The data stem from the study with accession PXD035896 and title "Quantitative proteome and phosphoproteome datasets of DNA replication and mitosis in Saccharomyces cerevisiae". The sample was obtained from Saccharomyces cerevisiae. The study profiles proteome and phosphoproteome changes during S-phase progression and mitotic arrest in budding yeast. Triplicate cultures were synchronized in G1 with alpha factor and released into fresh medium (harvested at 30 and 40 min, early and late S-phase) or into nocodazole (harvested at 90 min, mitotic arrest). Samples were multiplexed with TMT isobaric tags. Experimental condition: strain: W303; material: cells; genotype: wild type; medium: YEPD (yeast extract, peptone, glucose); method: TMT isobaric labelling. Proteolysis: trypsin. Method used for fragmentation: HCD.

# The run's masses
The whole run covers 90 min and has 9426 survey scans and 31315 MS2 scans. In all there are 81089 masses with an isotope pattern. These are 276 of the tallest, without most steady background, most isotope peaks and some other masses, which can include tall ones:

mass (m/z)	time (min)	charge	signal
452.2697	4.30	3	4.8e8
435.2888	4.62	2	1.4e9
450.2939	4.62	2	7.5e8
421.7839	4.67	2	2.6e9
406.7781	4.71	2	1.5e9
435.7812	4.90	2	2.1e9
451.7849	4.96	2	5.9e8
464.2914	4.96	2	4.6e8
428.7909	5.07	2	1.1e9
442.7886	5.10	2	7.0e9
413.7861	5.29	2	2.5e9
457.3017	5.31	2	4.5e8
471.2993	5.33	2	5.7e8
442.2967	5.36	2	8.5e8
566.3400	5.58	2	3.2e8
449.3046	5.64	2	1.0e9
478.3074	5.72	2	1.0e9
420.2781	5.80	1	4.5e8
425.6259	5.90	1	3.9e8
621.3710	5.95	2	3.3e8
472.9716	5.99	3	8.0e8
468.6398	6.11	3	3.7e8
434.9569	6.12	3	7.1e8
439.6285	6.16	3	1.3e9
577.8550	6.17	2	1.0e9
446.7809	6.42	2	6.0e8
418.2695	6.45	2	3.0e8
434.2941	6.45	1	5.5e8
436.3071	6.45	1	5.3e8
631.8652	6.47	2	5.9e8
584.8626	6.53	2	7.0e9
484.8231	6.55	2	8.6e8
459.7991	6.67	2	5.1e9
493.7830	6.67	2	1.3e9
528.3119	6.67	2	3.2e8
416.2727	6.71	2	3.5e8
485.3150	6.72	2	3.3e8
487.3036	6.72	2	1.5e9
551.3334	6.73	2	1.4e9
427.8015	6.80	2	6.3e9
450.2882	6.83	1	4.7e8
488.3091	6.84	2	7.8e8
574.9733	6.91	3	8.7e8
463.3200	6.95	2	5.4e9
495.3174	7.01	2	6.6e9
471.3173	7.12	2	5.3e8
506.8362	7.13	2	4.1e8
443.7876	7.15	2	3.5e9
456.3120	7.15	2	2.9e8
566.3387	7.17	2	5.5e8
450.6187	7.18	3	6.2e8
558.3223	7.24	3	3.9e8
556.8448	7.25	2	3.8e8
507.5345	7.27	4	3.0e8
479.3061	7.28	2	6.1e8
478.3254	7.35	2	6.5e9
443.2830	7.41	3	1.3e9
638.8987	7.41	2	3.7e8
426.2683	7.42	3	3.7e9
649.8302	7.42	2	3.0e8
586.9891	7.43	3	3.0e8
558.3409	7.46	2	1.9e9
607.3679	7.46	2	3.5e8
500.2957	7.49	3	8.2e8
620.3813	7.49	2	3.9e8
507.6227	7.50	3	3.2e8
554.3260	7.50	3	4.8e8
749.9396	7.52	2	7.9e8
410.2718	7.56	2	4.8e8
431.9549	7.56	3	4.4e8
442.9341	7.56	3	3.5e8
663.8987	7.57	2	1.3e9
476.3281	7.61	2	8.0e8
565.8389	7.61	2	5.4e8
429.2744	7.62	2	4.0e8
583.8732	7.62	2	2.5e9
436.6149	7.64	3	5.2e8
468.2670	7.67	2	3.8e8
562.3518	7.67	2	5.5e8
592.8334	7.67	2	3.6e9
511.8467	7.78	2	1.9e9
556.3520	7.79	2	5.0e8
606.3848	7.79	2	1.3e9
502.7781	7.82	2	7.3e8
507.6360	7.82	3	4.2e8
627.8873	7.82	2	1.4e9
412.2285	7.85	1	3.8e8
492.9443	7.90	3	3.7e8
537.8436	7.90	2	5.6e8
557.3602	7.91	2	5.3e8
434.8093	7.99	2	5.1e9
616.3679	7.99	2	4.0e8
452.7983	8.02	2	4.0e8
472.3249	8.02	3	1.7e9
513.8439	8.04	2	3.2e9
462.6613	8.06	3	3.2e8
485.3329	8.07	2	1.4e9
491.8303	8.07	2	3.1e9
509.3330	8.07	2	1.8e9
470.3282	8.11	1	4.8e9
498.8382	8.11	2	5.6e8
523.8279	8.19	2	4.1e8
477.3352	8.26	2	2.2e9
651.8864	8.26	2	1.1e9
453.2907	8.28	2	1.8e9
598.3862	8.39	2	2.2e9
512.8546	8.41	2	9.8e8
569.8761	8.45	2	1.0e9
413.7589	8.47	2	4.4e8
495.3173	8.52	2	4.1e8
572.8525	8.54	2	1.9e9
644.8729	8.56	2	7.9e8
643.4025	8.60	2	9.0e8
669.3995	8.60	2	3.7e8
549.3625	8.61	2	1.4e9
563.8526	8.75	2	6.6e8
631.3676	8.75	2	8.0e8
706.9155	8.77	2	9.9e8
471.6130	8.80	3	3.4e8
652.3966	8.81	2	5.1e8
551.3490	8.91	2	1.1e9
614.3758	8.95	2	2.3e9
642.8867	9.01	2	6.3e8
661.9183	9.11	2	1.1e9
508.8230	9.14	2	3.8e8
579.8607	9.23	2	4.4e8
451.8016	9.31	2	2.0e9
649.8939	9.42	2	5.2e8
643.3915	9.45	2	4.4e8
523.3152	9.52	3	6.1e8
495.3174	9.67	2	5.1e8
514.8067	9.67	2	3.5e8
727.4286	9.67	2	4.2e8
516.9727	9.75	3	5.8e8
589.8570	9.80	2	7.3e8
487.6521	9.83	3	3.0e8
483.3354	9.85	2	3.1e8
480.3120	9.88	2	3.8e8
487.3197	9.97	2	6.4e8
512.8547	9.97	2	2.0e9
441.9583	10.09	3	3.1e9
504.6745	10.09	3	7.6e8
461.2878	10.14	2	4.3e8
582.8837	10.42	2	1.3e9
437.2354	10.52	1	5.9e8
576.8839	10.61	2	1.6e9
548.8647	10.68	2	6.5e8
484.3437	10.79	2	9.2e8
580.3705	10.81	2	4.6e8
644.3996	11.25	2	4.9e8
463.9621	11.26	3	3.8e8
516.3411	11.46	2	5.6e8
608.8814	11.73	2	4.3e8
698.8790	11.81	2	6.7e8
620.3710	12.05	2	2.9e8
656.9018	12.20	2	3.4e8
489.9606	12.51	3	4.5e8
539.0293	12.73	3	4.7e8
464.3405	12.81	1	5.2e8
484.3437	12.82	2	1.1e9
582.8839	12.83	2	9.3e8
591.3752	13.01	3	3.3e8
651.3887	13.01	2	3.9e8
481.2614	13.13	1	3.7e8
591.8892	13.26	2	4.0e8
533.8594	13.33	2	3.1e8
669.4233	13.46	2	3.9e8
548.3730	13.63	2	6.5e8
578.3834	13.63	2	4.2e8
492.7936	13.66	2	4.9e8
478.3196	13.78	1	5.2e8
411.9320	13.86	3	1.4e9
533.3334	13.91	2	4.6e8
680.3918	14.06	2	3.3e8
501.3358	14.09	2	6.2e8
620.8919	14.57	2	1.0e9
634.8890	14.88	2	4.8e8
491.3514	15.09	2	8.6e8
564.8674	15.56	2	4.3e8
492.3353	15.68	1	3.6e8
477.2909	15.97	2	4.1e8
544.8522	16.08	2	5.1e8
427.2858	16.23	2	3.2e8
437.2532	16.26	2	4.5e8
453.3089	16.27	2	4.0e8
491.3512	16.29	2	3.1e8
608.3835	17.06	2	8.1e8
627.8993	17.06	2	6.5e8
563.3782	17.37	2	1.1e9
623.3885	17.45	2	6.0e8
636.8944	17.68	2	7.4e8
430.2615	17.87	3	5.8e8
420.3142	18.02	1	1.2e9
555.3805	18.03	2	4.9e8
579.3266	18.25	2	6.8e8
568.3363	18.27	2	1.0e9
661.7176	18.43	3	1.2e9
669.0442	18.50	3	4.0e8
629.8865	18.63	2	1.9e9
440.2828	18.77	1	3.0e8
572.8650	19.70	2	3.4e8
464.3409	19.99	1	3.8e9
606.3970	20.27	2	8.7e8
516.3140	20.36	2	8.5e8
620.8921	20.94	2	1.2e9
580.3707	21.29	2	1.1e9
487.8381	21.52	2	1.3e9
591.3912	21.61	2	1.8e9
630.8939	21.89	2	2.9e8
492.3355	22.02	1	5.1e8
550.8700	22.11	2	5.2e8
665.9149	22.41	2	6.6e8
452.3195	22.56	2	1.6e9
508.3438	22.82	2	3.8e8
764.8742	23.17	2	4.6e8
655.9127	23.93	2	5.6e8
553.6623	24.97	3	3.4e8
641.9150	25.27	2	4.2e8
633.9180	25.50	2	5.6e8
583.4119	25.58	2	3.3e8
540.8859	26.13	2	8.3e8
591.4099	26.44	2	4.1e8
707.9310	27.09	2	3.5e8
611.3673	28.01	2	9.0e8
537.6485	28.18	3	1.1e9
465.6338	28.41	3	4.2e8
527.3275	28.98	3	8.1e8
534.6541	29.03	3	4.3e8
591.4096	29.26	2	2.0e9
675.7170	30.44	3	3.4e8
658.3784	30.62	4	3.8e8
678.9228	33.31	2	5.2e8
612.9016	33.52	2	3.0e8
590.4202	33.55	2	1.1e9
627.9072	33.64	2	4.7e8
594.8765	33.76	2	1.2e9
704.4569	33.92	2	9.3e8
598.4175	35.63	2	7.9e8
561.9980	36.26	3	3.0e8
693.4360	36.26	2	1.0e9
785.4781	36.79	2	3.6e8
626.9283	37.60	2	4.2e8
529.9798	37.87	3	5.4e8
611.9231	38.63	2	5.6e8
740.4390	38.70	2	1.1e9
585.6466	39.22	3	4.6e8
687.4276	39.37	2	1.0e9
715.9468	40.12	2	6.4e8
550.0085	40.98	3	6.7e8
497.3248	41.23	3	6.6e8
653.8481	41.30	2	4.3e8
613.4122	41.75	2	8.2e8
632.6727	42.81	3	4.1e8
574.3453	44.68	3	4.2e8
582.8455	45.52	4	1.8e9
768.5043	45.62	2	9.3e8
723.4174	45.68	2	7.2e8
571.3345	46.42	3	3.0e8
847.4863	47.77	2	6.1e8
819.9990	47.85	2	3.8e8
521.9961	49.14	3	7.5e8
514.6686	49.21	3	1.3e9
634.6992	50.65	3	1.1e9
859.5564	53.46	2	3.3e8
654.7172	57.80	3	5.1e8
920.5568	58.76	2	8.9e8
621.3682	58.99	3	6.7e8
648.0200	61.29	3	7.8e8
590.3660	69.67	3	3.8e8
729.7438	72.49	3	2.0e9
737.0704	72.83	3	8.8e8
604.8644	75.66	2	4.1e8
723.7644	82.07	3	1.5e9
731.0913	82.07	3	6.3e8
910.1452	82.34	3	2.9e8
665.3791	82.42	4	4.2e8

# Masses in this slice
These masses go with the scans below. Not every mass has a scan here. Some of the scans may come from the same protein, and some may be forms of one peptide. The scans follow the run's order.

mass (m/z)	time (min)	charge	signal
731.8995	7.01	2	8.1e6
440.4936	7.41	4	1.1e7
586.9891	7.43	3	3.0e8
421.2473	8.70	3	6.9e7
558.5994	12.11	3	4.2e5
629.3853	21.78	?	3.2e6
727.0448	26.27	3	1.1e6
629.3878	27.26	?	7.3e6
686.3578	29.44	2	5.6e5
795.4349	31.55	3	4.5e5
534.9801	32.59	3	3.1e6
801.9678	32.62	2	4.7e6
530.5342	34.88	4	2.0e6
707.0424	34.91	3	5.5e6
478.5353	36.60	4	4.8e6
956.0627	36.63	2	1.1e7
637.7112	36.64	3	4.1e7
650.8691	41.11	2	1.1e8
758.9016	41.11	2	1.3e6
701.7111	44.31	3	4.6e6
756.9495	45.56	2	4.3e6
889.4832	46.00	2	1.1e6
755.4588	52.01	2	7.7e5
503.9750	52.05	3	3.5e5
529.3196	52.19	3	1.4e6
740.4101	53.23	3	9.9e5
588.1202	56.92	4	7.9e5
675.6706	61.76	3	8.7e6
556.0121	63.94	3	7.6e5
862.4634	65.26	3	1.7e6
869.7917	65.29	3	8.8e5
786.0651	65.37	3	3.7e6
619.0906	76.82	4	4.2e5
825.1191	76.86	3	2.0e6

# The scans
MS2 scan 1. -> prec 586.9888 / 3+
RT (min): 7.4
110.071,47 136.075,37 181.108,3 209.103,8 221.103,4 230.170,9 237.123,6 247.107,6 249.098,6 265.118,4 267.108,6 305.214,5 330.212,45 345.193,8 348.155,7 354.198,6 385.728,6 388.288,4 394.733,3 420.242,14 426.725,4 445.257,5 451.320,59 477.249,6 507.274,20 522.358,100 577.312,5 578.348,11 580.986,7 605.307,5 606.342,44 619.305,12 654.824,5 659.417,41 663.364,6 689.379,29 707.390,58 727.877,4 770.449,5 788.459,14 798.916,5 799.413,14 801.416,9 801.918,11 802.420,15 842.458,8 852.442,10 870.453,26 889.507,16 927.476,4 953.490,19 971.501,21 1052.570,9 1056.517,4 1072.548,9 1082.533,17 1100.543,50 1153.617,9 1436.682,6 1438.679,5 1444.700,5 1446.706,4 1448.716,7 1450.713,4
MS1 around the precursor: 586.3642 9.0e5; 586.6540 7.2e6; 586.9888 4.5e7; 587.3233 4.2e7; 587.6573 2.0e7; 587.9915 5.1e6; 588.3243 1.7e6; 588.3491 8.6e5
Explained peaks:
110.07,Imm-H
136.08,Imm-Y
181.11,internal HA-CO
209.10,internal HA
237.12,internal TY-CO
247.11,internal TY-H2O
249.10,internal EH-H2O
265.12,internal TY
267.11,internal EH
305.21,tag ion
330.21,y3++
385.73,y4-H2O++
394.73,y4++
420.24,b1+
445.26,y5++
451.32,y1+
507.27,b2+
522.36,y2+
577.31,y7++
578.35,a3+
580.99,prec-H2O+++
606.34,b3+
619.31,b8++
654.82,b9++
659.42,y3+
689.38,b4-H2O+
707.39,b4+
770.45,y4-H2O+
788.46,y4+
842.46,a5+
852.44,b5-H2O+
870.45,b5+
889.51,y5+
953.49,b6-H2O+
971.50,b6+
1052.57,y6+
1072.55,a7+
1082.53,b7-H2O+
1100.54,b7+
1153.62,y7+
Top candidate: (tmtpro)-DSVTYTEHAK(tmtpro)
Confidence: 99%
Other candidates: -
Source protein: Histone H4 (HHF1, P02309)

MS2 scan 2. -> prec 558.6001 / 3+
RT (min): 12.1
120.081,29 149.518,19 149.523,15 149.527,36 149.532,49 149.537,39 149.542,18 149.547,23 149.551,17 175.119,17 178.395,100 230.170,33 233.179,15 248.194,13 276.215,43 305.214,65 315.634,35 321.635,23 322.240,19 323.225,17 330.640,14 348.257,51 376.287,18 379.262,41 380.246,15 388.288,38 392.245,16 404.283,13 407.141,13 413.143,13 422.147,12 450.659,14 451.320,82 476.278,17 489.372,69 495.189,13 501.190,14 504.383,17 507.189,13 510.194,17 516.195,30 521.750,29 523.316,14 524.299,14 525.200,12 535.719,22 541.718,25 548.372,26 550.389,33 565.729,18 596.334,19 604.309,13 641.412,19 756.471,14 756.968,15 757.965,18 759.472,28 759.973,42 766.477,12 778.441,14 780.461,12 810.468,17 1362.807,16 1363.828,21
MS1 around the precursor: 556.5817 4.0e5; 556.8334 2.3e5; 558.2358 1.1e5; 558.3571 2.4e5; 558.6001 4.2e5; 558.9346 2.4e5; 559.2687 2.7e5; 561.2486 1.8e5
Explained peaks: none
Top candidate: unidentified

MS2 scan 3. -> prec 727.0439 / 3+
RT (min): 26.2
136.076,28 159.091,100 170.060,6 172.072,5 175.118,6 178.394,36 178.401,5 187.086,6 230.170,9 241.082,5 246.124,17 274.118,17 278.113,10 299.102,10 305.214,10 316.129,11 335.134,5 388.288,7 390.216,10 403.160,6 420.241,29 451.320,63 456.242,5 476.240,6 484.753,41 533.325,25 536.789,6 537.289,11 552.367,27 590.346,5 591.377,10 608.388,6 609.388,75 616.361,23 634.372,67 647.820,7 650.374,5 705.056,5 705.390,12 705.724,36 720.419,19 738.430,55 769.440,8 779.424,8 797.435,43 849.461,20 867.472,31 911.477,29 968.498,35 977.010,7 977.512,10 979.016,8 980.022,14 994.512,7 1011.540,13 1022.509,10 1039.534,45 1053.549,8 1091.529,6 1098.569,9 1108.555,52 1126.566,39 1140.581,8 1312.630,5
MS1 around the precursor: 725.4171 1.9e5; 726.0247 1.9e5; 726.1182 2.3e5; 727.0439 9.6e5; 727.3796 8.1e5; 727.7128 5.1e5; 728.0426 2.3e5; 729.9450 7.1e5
Explained peaks:
136.08,Imm-Y
159.09,Imm-W
172.07,internal NG
246.12,internal SW-CO
274.12,internal SW
278.11,internal YN
305.21,tag ion
316.13,internal WE
335.13,internal YNG
403.16,internal SWE
420.24,b1+
451.32,y1+
533.33,b2+
552.37,y2+
591.38,y3-H2O+
609.39,y3+
616.36,b3-H2O+
634.37,b3+
720.42,y4-H2O+
738.43,y4+
769.44,a4+
779.42,b4-H2O+
797.44,b4+
849.46,y5-H2O+
867.47,y5+
911.48,b5+
968.50,b6+
1011.54,a7+
1022.51,b7-NH3+
1039.53,b7+
1053.55,y6+
1098.57,a8+
1108.56,b8-H2O+
1126.57,b8+
1140.58,y7+
Top candidate: (tmtpro)-DITYNGASWEEGTK(tmtpro)
Confidence: 99%
Other candidates: -
Source protein: Glycine--tRNA ligase 1, mitochondrial (GRS1, P38088)

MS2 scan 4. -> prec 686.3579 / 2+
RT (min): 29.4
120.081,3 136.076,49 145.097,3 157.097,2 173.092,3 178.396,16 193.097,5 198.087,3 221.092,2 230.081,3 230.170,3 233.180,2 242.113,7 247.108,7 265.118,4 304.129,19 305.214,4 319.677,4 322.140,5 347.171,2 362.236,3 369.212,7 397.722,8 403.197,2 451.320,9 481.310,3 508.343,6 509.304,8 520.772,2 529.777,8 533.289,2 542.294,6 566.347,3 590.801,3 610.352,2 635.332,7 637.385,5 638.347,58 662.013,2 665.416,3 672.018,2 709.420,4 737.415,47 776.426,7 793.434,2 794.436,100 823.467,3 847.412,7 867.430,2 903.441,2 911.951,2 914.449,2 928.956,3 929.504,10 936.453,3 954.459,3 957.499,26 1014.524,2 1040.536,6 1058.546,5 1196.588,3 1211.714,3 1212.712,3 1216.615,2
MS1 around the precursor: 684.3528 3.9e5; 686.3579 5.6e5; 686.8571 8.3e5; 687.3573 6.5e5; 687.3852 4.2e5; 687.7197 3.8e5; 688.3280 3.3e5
Explained peaks: none
Top candidate: unknown

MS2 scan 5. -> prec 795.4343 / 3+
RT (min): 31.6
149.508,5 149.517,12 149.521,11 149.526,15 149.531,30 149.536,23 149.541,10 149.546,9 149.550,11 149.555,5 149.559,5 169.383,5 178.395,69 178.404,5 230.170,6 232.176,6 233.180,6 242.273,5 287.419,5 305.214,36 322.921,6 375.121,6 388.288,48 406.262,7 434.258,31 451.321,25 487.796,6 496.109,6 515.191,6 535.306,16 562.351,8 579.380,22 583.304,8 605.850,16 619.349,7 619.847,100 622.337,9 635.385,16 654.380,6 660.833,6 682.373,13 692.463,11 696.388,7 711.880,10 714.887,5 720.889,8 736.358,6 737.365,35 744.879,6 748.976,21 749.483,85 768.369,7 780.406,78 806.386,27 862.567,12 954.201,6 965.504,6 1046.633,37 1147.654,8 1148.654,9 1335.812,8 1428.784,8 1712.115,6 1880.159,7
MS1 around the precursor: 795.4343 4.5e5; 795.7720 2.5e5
Explained peaks: none
Top candidate: no reliable match

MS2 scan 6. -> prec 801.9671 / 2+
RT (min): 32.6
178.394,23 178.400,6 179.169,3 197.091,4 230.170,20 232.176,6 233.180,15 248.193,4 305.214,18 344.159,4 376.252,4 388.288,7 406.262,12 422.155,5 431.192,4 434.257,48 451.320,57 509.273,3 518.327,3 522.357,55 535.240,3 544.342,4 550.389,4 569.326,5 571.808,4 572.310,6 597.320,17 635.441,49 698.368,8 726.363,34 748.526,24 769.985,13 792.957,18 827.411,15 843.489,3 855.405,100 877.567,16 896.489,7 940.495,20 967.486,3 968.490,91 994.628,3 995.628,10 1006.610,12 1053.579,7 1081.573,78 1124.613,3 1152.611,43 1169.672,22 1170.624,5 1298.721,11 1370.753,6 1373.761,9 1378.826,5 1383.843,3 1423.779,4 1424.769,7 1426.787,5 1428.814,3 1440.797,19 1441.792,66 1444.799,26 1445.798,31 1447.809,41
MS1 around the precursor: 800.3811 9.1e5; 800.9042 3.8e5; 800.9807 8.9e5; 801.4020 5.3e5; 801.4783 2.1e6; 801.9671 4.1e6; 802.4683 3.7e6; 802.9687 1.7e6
Explained peaks:
305.21,tag ion
406.26,a1+
422.16,internal YEE
434.26,b1+
451.32,y1+
522.36,y2+
535.24,internal YEEI
569.33,a2+
597.32,b2+
635.44,y3+
698.37,a3+
726.36,b3+
748.53,y4+
792.96,prec-H2O++
827.41,a4+
855.41,b4+
877.57,y5+
940.50,a5+
968.49,b5+
1006.61,y6+
1053.58,a6+
1081.57,b6+
1124.61,a7+
1152.61,b7+
1169.67,y7+
Top candidate: (tmtpro)-EYEEILAK(tmtpro)
Confidence: 99%
Other candidates: -
Source protein: Glycine--tRNA ligase 1, mitochondrial (GRS1, P38088)

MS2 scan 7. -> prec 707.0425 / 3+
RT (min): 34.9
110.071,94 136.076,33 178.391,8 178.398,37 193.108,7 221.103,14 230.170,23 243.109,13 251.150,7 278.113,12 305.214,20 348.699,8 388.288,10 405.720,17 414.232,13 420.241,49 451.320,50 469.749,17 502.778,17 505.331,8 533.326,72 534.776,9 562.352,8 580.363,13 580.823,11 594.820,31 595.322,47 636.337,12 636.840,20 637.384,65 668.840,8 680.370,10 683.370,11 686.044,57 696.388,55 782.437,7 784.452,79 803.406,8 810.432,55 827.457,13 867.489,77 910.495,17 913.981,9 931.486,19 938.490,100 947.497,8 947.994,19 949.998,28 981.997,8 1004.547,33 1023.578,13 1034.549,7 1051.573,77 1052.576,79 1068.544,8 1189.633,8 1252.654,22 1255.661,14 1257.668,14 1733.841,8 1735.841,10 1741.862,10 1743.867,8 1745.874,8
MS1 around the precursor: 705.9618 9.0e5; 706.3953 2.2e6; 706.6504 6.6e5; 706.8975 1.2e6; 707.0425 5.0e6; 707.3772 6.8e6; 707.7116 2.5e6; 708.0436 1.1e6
Explained peaks:
110.07,Imm-H
136.08,Imm-Y
243.11,internal NQ
251.15,internal LH
278.11,internal YN
305.21,tag ion
420.24,b1+
451.32,y1+
502.78,y6-CH4SO++
505.33,a2+
533.33,b2+
534.78,y6++
562.35,y2-H2O+
580.36,y2+
594.82,b7++
637.38,y3+
696.39,b3+
782.44,a4+
784.45,y4+
810.43,b4+
867.49,y5-CH4SO+
910.50,a5+
931.49,y5+
938.49,b5+
1004.55,y6-CH4SO+
1023.58,a6+
1034.55,b6-NH3+
1051.57,b6+
1052.58,b6+ isotope
1068.54,y6+
Top candidate: (tmtpro)-DIYNQLHM(ox)FGEK(tmtpro)
Confidence: 99%
Other candidates: -
Source protein: Inhibitor of glycogen debranching 1 (IGD1, P43598)

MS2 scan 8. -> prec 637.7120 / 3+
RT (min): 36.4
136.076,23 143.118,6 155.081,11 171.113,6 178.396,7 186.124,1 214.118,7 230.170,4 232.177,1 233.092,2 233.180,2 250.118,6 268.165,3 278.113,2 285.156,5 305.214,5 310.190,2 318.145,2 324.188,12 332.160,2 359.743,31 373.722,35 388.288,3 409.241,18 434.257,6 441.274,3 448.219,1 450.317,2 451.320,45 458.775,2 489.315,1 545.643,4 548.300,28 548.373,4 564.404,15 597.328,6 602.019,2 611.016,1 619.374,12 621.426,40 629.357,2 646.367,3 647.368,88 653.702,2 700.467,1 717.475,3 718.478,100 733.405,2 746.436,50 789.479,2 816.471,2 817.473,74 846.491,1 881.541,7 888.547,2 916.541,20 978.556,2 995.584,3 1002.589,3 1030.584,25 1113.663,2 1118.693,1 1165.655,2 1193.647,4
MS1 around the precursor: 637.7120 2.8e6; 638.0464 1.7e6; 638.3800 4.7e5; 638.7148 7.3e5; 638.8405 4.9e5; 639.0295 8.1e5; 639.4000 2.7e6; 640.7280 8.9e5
Explained peaks:
136.08,Imm-Y
143.12,internal VA-CO
155.08,internal PG
171.11,internal VA
186.12,internal NV-CO
214.12,internal NV
250.12,internal NY-CO
268.17,internal PGL
278.11,internal NY
285.16,internal AVN
305.21,tag ion
318.15,internal YPG
359.74,y4++
434.26,b1+
441.27,y5++
448.22,internal AVNY
451.32,y1+
548.30,b2+
564.40,y2+
619.37,a3+
621.43,y3+
629.36,b3-H2O+
647.37,b3+
700.47,y4-H2O+
718.48,y4+
746.44,b4+
789.48,a5+
817.47,b5+
881.54,y5+
888.55,a6+
916.54,b6+
978.56,y6-NH3+
995.58,y6+
1002.59,a7+
1030.58,b7+
1165.66,a8+
1193.65,b8+
Top candidate: (tmtpro)-ENVVAVNYPGLK(tmtpro)
Confidence: 99%
Other candidates: -
Source protein: Cystathionine gamma-lyase (CYS3, P31373)

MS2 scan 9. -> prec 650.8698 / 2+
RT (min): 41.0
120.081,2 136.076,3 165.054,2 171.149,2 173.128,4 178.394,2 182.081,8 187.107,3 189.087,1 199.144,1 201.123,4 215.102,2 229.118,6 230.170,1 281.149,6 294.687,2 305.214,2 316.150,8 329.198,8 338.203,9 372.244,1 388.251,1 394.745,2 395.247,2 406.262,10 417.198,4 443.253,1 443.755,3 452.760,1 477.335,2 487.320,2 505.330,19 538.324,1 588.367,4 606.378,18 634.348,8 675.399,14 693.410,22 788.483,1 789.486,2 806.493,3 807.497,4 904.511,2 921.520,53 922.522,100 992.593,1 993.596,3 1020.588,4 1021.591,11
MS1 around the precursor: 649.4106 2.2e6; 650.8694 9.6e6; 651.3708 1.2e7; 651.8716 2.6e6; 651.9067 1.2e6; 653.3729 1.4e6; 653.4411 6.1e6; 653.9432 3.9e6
Explained peaks:
136.08,Imm-Y
171.15,internal VV-CO
173.13,internal VT-CO
182.08,y1+
187.11,internal DV-CO
189.09,internal TS
199.14,internal VV
201.12,internal VT
215.10,internal DV
229.12,internal LD
281.15,y2+
305.21,tag ion
316.15,internal SLD
406.26,b1+
417.20,internal TSLD
477.34,a2+
487.32,b2-H2O+
505.33,b2+
588.37,b3-H2O+
606.38,b3+
675.40,b4-H2O+
693.41,b4+
788.48,b5-H2O+
806.49,b5+
921.52,b6+
992.59,a7+
1020.59,b7+
Top candidate: (tmtpro)-TVTSLDVVY
Confidence: 99%
Other candidates: -
Source protein: Histone H4 (HHF1, P02309)

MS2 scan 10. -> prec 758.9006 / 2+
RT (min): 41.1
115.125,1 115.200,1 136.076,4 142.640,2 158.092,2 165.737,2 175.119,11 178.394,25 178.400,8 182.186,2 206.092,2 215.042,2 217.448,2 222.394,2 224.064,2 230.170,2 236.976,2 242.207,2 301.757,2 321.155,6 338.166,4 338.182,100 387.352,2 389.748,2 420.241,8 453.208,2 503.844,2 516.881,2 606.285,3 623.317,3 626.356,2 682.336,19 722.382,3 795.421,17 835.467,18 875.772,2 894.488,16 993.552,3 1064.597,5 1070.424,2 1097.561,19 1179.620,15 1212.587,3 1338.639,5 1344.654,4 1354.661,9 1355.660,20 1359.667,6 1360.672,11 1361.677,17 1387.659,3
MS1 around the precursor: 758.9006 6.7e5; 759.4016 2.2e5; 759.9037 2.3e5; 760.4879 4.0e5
Explained peaks:
136.08,Imm-Y
158.09,y1-NH3+
175.12,y1+
321.16,y2-NH3+
338.18,y2+
420.24,b1+
453.21,y3+
606.29,y5-NH3+
623.32,y5+
682.34,b3+
722.38,y6+
795.42,b4+
835.47,y7+
894.49,b5+
993.55,b6+
1064.60,b7+
1097.56,y9+
1179.62,b8+
Top candidate: (tmtpro)-DFDLVVADYR
Confidence: 99%
Other candidates: -
Source protein: Ribosome biogenesis protein UTP30 (UTP30, P36144)

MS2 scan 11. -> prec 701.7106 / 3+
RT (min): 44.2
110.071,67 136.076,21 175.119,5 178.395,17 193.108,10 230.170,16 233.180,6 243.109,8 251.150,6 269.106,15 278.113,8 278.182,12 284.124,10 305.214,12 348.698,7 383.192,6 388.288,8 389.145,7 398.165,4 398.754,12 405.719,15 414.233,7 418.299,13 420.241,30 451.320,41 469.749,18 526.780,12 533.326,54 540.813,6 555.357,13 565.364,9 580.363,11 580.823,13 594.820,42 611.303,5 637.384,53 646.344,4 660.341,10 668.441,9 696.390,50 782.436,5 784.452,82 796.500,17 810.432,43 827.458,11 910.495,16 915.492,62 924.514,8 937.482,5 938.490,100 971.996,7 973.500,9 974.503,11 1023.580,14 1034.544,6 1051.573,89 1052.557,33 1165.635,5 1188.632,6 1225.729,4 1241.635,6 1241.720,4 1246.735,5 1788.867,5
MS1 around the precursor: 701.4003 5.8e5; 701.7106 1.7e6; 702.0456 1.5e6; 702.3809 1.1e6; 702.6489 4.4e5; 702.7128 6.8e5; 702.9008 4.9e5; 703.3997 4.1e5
Against scan 7, the neutral mass is about 16.00 Da lighter. Shared peaks include scan 7's b4+, b5+, b6+, b7++, y1+, y2+, y3+ and y4+. Moved by the same mass, divided by the ion's charge: that scan's y5+ to 915.49, y6+ to 1052.56, y6++ to 526.78.
Explained peaks:
110.07,Imm-H
136.08,Imm-Y
243.11,internal NQ
251.15,internal LH
269.11,internal HM
278.11,internal YN
305.21,tag ion
420.24,b1+
451.32,y1+
526.78,y6++
533.33,b2+
580.36,y2+
594.82,b7++
637.38,y3+
660.34,b8++
696.39,b3+
782.44,a4+
784.45,y4+
810.43,b4+
910.50,a5+
915.49,y5+
938.49,b5+
1034.54,b6-NH3+
1051.57,b6+
1052.56,y6+
1165.64,y7+
1188.63,b7+
Top candidate: (tmtpro)-DIYNQLHMFGEK(tmtpro)
Confidence: 99%
Other candidates: -
Source protein: Inhibitor of glycogen debranching 1 (IGD1, P43598)
Further peaks fit a co-eluting peptide: (tmtpro)-LHLQPGEVLDMNK(tmtpro), 3+, precursor 701.40. Ions: b2+ 555.36, y2+ 565.36, b3+ 668.44, b4+ 796.50, y5+ 924.51, y6+ 1023.58

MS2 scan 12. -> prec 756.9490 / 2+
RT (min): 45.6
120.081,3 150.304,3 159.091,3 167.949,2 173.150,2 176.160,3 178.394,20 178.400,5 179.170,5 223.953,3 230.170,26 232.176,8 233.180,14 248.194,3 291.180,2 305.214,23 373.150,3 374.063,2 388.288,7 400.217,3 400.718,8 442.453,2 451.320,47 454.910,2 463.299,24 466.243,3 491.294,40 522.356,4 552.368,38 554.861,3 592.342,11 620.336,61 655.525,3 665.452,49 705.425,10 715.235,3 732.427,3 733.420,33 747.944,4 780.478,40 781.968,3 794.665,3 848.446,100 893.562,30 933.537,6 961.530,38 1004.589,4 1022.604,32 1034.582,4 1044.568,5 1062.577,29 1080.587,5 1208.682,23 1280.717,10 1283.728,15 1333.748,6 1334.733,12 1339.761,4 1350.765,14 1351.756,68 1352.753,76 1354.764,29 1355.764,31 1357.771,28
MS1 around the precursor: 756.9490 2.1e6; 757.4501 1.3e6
Explained peaks:
159.09,Imm-W
305.21,tag ion
451.32,y1+
463.30,a1+
491.29,b1+
552.37,y2+
592.34,a2+
620.34,b2+
665.45,y3+
705.43,a3+
733.42,b3+
747.94,prec-H2O++
780.48,y4+
848.45,b4+
893.56,y5+
933.54,a5+
961.53,b5+
1004.59,y6-H2O+
1022.60,y6+
1034.58,a6+
1044.57,b6-H2O+
1062.58,b6+
Top candidate: (tmtpro)-WEIDLTK(tmtpro)
Confidence: 99%
Other candidates: -
Source protein: Glycine--tRNA ligase 1, mitochondrial (GRS1, P38088)

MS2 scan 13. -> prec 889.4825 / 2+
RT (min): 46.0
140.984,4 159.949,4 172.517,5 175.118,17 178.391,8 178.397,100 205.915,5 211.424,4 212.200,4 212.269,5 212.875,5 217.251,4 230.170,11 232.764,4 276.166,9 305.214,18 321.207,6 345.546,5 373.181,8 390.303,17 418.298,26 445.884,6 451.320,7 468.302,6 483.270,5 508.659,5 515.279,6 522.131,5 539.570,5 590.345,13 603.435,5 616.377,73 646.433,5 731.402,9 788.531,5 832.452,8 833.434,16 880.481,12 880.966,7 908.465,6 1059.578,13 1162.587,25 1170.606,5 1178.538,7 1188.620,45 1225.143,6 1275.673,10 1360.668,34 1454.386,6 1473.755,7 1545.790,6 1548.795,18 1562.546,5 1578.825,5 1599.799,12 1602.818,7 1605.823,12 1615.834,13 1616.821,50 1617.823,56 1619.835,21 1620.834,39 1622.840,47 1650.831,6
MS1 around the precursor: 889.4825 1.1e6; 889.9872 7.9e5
Explained peaks:
175.12,y1+
276.17,y2+
305.21,tag ion
373.18,y3-NH3+
390.30,a1+
418.30,b1+
590.35,b3+
616.38,y5+
731.40,y6+
832.45,y7+
833.43,b5+
880.48,prec-H2O++
880.97,prec-NH3++
1059.58,y9+
1162.59,b8+
1170.61,y10-H2O+
1188.62,y10+
1275.67,b9+
1360.67,y12+
Top candidate: (tmtpro)-IGDENLTDIINTR
Confidence: 99%
Other candidates: -
Source protein: Glycerol-3-phosphate dehydrogenase [NAD(+)] 2, mitochondrial (GPD2, P41911)

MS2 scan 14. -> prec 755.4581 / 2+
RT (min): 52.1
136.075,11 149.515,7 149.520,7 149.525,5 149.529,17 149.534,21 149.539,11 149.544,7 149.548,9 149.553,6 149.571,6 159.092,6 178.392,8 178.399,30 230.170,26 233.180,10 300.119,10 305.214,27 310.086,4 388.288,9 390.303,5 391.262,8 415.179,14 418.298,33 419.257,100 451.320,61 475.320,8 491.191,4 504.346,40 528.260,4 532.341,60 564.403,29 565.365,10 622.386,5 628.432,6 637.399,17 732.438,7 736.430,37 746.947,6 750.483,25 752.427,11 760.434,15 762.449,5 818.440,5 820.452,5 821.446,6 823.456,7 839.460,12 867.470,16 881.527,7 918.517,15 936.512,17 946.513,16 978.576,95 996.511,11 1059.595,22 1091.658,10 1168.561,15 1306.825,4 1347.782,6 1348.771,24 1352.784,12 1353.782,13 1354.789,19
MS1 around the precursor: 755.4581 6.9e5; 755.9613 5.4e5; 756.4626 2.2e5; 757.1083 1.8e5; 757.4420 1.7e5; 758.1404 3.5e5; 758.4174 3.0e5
Explained peaks:
159.09,Imm-W
305.21,tag ion
391.26,a1+
415.18,internal PMW
419.26,b1+
451.32,y1+
504.35,a2+
528.26,internal IPMW
532.34,b2+
564.40,y2+
732.44,a4+
746.95,prec-NH3++
750.48,y3+
760.43,b4+
881.53,y4+
918.52,a5+
946.51,b5+
978.58,y5+
1059.60,b6+
1091.66,y6+
Top candidate: (tmtpro)-NIPMWLK(tmtpro)
Confidence: 99%
Other candidates: -
Source protein: RNA-binding protein VTS1 (VTS1, Q08831)

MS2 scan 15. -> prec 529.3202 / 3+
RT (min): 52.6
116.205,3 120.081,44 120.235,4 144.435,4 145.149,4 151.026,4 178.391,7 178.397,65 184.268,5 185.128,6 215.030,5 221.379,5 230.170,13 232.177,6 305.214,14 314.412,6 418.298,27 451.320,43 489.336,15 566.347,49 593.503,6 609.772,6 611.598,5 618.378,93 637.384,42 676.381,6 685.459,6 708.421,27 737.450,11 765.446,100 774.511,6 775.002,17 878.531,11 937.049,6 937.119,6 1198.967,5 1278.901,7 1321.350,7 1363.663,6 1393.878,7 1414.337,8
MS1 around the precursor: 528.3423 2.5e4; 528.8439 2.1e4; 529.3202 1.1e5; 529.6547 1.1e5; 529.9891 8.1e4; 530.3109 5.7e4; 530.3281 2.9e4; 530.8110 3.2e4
Explained peaks:
120.08,Imm-F
185.13,internal LA
305.21,tag ion
418.30,b1+
451.32,y1+
489.34,b2+
566.35,y2+
618.38,b3+
637.38,y3+
708.42,y4+
737.45,a4+
765.45,b4+
878.53,b5+
Top candidate: (tmtpro)-IAEFLAADK(tmtpro)
Confidence: 99%
Other candidates: -
Source protein: Cystathionine gamma-lyase (CYS3, P31373)

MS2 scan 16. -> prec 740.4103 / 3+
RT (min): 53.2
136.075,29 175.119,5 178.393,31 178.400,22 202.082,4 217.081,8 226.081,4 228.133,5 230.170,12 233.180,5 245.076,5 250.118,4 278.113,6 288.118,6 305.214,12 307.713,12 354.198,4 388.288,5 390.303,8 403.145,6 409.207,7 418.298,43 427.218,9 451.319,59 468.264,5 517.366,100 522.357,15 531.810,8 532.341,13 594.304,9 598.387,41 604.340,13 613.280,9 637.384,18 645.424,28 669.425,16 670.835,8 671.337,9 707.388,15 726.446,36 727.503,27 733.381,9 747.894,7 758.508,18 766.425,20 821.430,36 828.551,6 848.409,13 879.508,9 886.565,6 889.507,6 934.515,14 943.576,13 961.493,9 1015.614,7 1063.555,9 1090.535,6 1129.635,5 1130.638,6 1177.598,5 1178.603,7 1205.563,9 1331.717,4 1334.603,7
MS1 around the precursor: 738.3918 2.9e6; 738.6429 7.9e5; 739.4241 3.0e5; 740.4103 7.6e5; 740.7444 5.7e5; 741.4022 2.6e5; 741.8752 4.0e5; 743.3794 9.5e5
Explained peaks:
136.08,Imm-Y
202.08,internal SN
217.08,internal TD
250.12,internal NY-CO
278.11,internal NY
288.12,internal TDA
305.21,tag ion
390.30,a1+
403.15,internal TDAD
418.30,b1+
427.22,internal PLTD
451.32,y1+
517.37,b2+
594.30,y8-H2O++
598.39,y2+
613.28,internal PLTDAD
669.43,y3+
726.45,y4+
727.50,b4+
828.55,b5+
889.51,y5+
943.58,b6+
1129.64,b8+
1130.64,b8+ isotope
Top candidate: (tmtpro)-IVPLTDADSNYGAFK(tmtpro)
Confidence: 99%
Other candidates: -
Source protein: 6-phosphogluconolactonase 3 (SOL3, P38858)

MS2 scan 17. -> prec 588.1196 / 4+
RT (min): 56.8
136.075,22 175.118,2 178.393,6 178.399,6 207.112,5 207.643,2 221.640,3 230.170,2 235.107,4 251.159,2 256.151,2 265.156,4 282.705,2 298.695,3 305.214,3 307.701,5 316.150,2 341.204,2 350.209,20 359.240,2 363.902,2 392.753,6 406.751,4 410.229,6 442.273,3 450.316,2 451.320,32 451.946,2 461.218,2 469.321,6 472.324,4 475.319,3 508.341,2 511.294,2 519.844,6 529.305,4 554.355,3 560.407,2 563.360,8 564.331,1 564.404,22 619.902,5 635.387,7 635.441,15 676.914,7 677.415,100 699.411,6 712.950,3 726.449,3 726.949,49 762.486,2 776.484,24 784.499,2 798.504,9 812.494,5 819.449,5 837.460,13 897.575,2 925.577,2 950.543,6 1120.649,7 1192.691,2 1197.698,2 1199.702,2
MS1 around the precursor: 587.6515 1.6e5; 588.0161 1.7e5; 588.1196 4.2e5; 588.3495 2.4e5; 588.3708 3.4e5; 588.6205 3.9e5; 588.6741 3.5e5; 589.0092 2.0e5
Explained peaks:
136.08,Imm-Y
207.11,internal YA-CO
235.11,internal YA
282.71,y2++
305.21,tag ion
316.15,internal SLD
451.32,y1+
469.32,b3++
519.84,b4++
554.36,b5-H2O++
563.36,b5++
564.40,y2+
619.90,b6++
635.44,y3+
677.42,b7++
726.95,b8++
776.48,b9++
798.50,y4+
897.58,y5+
Top candidate: (tmtpro)-K(tmtpro)TVTSLDVVYALK(tmtpro)
Confidence: 99%
Other candidates: -
Source protein: Histone H4 (HHF1, P02309)

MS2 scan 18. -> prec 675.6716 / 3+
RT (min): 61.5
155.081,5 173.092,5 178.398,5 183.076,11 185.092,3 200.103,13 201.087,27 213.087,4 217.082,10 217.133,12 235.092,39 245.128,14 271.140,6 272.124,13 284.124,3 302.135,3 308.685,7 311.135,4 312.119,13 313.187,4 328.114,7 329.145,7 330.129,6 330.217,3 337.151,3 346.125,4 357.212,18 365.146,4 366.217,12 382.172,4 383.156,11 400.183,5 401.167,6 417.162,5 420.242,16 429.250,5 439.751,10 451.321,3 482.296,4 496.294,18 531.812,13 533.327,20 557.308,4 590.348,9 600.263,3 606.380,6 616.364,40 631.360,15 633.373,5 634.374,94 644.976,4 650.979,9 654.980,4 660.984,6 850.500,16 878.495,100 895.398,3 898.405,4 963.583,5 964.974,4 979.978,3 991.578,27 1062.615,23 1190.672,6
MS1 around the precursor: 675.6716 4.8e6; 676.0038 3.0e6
Explained peaks:
173.09,internal AE-CO
183.08,internal AE-H2O
200.10,internal AQ
201.09,internal AE
217.08,y2-H2O+
217.13,internal PF-CO
235.09,y2+
245.13,internal PF
271.14,internal AQA
272.12,internal AEA
284.12,internal AET-H2O
302.14,internal AET
311.14,internal QAE-H2O
312.12,internal EAE-H2O
313.19,internal IAQ
329.15,internal QAE
330.13,internal EAE
346.13,y3-H2O+
400.18,internal AQAE
401.17,internal AEAE
417.16,y4-H2O+
420.24,b1+
429.25,internal PFIA
533.33,b2+
557.31,internal PFIAQ
606.38,a3+
616.36,b3-H2O+
634.37,b3+
850.50,a5+
878.50,b5+
963.58,a6+
991.58,b6+
1062.62,b7+
1190.67,b8+
Top candidate: (tmtpro)-DLTPFIAQAEAEAETD
Confidence: 99%
Other candidates: -
Source protein: Glycine--tRNA ligase 1, mitochondrial (GRS1, P38088)

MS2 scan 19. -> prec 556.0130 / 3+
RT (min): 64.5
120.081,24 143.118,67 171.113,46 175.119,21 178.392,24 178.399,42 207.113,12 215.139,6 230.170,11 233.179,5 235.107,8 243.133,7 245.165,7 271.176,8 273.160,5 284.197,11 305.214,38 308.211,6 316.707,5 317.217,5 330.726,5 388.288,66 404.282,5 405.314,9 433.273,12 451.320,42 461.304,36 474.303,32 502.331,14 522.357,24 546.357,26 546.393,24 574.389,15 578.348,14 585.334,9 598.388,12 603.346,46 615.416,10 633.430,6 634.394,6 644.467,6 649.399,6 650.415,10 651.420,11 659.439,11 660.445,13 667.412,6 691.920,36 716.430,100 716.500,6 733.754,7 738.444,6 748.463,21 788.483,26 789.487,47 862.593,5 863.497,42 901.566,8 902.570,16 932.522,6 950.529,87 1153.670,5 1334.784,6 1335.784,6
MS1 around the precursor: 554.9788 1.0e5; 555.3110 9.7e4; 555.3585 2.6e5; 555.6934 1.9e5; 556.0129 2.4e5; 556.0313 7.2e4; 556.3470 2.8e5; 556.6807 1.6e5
Explained peaks:
120.08,Imm-F
143.12,a2+
171.11,b2+
175.12,y1+
207.11,internal SF-CO
215.14,internal LE-CO
235.11,internal SF
243.13,internal LE
271.18,y2-NH3+
284.20,b3+
305.21,tag ion
474.30,y4+
546.39,internal LK(tmtpro)
585.33,y5-H2O+
603.35,y5+
615.42,internal LK(tmtpro)S-H2O
633.43,internal LK(tmtpro)S
649.40,internal K(tmtpro)SF-H2O
667.41,internal K(tmtpro)SF
691.92,y9++
716.43,y6+
716.50,b4+
748.46,y10++
789.49,y11-NH3++
863.50,y7+
932.52,y8-H2O+
950.53,y8+
Top candidate: AVLK(tmtpro)SFLESVIR
Confidence: 99%
Other candidates: -
Source protein: Histone H4 (HHF1, P02309)

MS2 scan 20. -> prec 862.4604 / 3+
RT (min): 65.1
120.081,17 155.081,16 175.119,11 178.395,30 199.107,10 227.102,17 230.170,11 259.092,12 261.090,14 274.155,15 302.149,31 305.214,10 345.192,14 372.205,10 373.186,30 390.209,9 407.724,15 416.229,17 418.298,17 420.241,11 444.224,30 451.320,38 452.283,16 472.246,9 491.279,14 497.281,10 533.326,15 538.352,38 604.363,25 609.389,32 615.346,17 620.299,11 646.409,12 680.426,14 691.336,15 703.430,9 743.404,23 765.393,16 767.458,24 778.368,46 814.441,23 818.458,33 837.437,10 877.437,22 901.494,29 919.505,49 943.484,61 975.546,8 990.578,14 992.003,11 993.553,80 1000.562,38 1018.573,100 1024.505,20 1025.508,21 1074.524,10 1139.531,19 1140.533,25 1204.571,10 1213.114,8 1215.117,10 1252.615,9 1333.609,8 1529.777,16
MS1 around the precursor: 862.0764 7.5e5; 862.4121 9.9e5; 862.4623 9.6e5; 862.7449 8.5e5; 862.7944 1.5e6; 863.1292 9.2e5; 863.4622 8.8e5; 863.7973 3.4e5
Explained peaks:
120.08,Imm-F
155.08,internal PG
199.11,internal PE-CO
227.10,internal PE
302.15,internal PGF
305.21,tag ion
373.19,internal PGFA
418.30,b1+
444.22,internal PGFAA
451.32,y1+
497.28,y7++
533.33,b2+
538.35,y2+
609.39,y3+
646.41,b3+
680.43,y4+
703.43,b4+
767.46,y5+
818.46,b5+
901.49,b6-H2O+
919.51,b6+
975.55,y7-H2O+
990.58,a7+
993.55,y7+
1000.56,b7-H2O+
1018.57,b7+
Top candidate: (tmtpro)-IDLGDTVPGFAAMPESAASK(tmtpro)
Confidence: 99%
Other candidates: -
Source protein: Ceramide synthase LAG1 (LAG1, P38703)

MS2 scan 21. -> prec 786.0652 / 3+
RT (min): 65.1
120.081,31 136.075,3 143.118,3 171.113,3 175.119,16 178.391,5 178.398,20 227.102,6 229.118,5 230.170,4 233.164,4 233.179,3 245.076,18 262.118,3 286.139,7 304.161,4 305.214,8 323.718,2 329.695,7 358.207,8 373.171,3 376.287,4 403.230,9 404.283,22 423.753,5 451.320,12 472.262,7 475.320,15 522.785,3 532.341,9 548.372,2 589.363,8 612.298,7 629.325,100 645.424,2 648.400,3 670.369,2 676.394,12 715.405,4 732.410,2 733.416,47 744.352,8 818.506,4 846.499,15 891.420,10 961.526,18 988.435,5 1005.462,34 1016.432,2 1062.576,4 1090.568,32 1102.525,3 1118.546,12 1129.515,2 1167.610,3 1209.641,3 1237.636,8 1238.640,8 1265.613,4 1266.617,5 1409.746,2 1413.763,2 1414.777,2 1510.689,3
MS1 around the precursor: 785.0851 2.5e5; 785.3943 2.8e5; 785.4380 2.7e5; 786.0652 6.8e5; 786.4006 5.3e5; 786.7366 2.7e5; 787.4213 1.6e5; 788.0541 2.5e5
Explained peaks: none
Top candidate: unknown

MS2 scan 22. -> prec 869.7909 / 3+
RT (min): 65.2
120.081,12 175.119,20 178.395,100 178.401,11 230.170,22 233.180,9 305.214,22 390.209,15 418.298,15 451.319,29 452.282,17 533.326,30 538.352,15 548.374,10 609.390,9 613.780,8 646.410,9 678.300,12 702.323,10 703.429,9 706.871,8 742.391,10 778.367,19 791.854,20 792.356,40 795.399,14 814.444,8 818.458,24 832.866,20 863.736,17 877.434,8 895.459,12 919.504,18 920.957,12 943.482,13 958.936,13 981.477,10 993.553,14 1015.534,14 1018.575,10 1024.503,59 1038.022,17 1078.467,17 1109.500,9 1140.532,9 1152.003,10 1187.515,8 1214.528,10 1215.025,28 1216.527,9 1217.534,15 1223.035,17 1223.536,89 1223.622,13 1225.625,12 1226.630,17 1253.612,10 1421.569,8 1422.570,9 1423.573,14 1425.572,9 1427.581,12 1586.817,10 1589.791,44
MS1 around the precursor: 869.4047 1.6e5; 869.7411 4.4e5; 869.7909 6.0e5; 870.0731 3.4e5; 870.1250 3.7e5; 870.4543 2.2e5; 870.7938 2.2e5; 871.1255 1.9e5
Relative to scan 20, this peptide measures about 21.99 Da heavier. Shared peaks include that scan's b3+, b4+, b5+, b6+, b7+, y1+, y2+ and y3+. Shifted by that mass: that scan's y7+ to 1015.53.
Explained peaks:
120.08,Imm-F
305.21,tag ion
418.30,b1+
451.32,y1+
533.33,b2+
538.35,y2+
609.39,y3+
646.41,b3+
703.43,b4+
795.40,y13++
818.46,b5+
895.46,y15++
919.50,b6+
981.48,y17++
1015.53,y7+
1018.58,b7+
1038.02,y18++
1589.79,y13+
Top candidate: (tmtpro)-IDLGDTVPGFAAMPESAASK(tmtpro) + a sodium ion in place of a proton (+21.982 Da) (site open)
Confidence: 90%
Other candidates: -
Source protein: Ceramide synthase LAG1 (LAG1, P38703)

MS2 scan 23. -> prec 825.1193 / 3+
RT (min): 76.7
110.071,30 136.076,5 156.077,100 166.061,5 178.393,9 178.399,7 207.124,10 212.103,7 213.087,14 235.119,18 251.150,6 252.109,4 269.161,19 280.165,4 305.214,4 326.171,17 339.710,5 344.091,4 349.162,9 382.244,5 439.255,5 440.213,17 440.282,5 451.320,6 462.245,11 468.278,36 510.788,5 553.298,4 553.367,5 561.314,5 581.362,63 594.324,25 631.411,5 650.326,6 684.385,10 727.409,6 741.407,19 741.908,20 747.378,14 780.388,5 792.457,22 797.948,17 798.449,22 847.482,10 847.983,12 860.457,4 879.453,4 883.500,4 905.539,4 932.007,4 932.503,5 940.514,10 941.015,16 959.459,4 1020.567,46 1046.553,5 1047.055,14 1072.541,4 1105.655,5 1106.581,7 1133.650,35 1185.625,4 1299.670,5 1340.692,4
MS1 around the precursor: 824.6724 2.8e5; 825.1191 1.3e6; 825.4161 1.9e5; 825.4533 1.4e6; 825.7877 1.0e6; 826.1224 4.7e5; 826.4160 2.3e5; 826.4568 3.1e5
Explained peaks:
110.07,Imm-H
136.08,Imm-Y
156.08,y1+
207.12,internal PH-CO
212.10,internal PN
213.09,internal DP
235.12,internal PH
251.15,y2-H2O+
252.11,internal HN
269.16,y2+
305.21,tag ion
326.17,internal DLP
349.16,internal PHN
382.24,y3+
439.26,internal IDLP
440.21,internal PNID
440.28,a1+
462.25,internal LPHN
468.28,b1+
553.30,internal PNIDL
553.37,a2+
561.31,internal PHNLV
581.36,b2+
594.32,y5+
684.39,b9++
741.41,b10++
741.91,b10++ isotope
780.39,y7+
792.46,b4+
797.95,b11++
798.45,b11++ isotope
847.48,b12++
847.98,b12++ isotope
879.45,y8+
905.54,b5+
932.01,b14-NH3++
932.50,b14-NH3++ isotope
940.51,b14++
941.02,b14++ isotope
1020.57,b6+
1046.55,b16++
1105.66,a7+
1106.58,y10+
1133.65,b7+
1340.69,y12+
Top candidate: (tmtpro)-YLPNIDLPHNLVADPDLLH
Confidence: 99%
Other candidates: -
Source protein: Glycerol-3-phosphate dehydrogenase [NAD(+)] 2, mitochondrial (GPD2, P41911)

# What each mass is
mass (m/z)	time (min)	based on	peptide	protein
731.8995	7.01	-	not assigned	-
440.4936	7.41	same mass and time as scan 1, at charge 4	(tmtpro)-DSVTYTEHAK(tmtpro)	HHF1
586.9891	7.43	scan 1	(tmtpro)-DSVTYTEHAK(tmtpro)	HHF1
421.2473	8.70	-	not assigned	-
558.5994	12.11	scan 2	not assigned	-
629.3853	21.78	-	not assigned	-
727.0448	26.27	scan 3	(tmtpro)-DITYNGASWEEGTK(tmtpro)	GRS1
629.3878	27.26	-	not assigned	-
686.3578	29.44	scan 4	not assigned	-
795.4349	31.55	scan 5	not assigned	-
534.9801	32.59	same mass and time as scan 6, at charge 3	(tmtpro)-EYEEILAK(tmtpro)	GRS1
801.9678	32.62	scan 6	(tmtpro)-EYEEILAK(tmtpro)	GRS1
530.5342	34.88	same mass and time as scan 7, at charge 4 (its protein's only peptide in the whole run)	(tmtpro)-DIYNQLHM(ox)FGEK(tmtpro)	IGD1 (rests on one peptide)
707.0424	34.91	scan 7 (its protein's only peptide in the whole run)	(tmtpro)-DIYNQLHM(ox)FGEK(tmtpro)	IGD1 (rests on one peptide)
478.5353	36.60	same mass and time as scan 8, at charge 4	(tmtpro)-ENVVAVNYPGLK(tmtpro)	CYS3
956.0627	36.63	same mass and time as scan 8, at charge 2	(tmtpro)-ENVVAVNYPGLK(tmtpro)	CYS3
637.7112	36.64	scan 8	(tmtpro)-ENVVAVNYPGLK(tmtpro)	CYS3
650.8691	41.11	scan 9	(tmtpro)-TVTSLDVVY	HHF1
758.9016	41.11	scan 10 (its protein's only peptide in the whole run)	(tmtpro)-DFDLVVADYR	UTP30 (rests on one peptide)
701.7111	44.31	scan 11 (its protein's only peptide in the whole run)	(tmtpro)-DIYNQLHMFGEK(tmtpro)	IGD1 (rests on one peptide)
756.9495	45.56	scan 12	(tmtpro)-WEIDLTK(tmtpro)	GRS1
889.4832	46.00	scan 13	(tmtpro)-IGDENLTDIINTR	GPD2
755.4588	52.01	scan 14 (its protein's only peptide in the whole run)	(tmtpro)-NIPMWLK(tmtpro)	VTS1 (rests on one peptide)
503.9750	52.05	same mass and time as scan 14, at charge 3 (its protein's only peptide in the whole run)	(tmtpro)-NIPMWLK(tmtpro)	VTS1 (rests on one peptide)
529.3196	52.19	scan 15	(tmtpro)-IAEFLAADK(tmtpro)	CYS3
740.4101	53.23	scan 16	(tmtpro)-IVPLTDADSNYGAFK(tmtpro)	SOL3
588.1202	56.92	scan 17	(tmtpro)-K(tmtpro)TVTSLDVVYALK(tmtpro)	HHF1
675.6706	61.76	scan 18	(tmtpro)-DLTPFIAQAEAEAETD	GRS1
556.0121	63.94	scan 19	AVLK(tmtpro)SFLESVIR	HHF1
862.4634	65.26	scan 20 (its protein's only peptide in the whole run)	(tmtpro)-IDLGDTVPGFAAMPESAASK(tmtpro)	LAG1 (rests on one peptide)
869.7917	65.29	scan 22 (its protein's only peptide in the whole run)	(tmtpro)-IDLGDTVPGFAAMPESAASK(tmtpro) + a sodium ion in place of a proton (+21.982 Da) (site open)	LAG1 (rests on one peptide)
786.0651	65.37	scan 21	not assigned	-
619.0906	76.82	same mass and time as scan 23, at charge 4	(tmtpro)-YLPNIDLPHNLVADPDLLH	GPD2
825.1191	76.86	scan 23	(tmtpro)-YLPNIDLPHNLVADPDLLH	GPD2

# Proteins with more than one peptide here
- Scans 1, 9, 17 and 19: 4 peptides of Histone H4 (HHF1, P02309). These scans cover residues 57-78 and 80-92 of its 103 residues.
- Scans 3, 6, 12 and 18: 4 peptides of Glycine--tRNA ligase 1, mitochondrial (GRS1, P38088). These scans cover residues 190-197, 448-454 and 661-690 of its 690 residues.
- Scans 8 and 15: 2 peptides of Cystathionine gamma-lyase (CYS3, P31373). These scans cover residues 268-288 of its 394 residues.
- Scans 13 and 23: 2 peptides of Glycerol-3-phosphate dehydrogenase [NAD(+)] 2, mitochondrial (GPD2, P41911). These scans cover residues 126-138 and 144-162 of its 440 residues.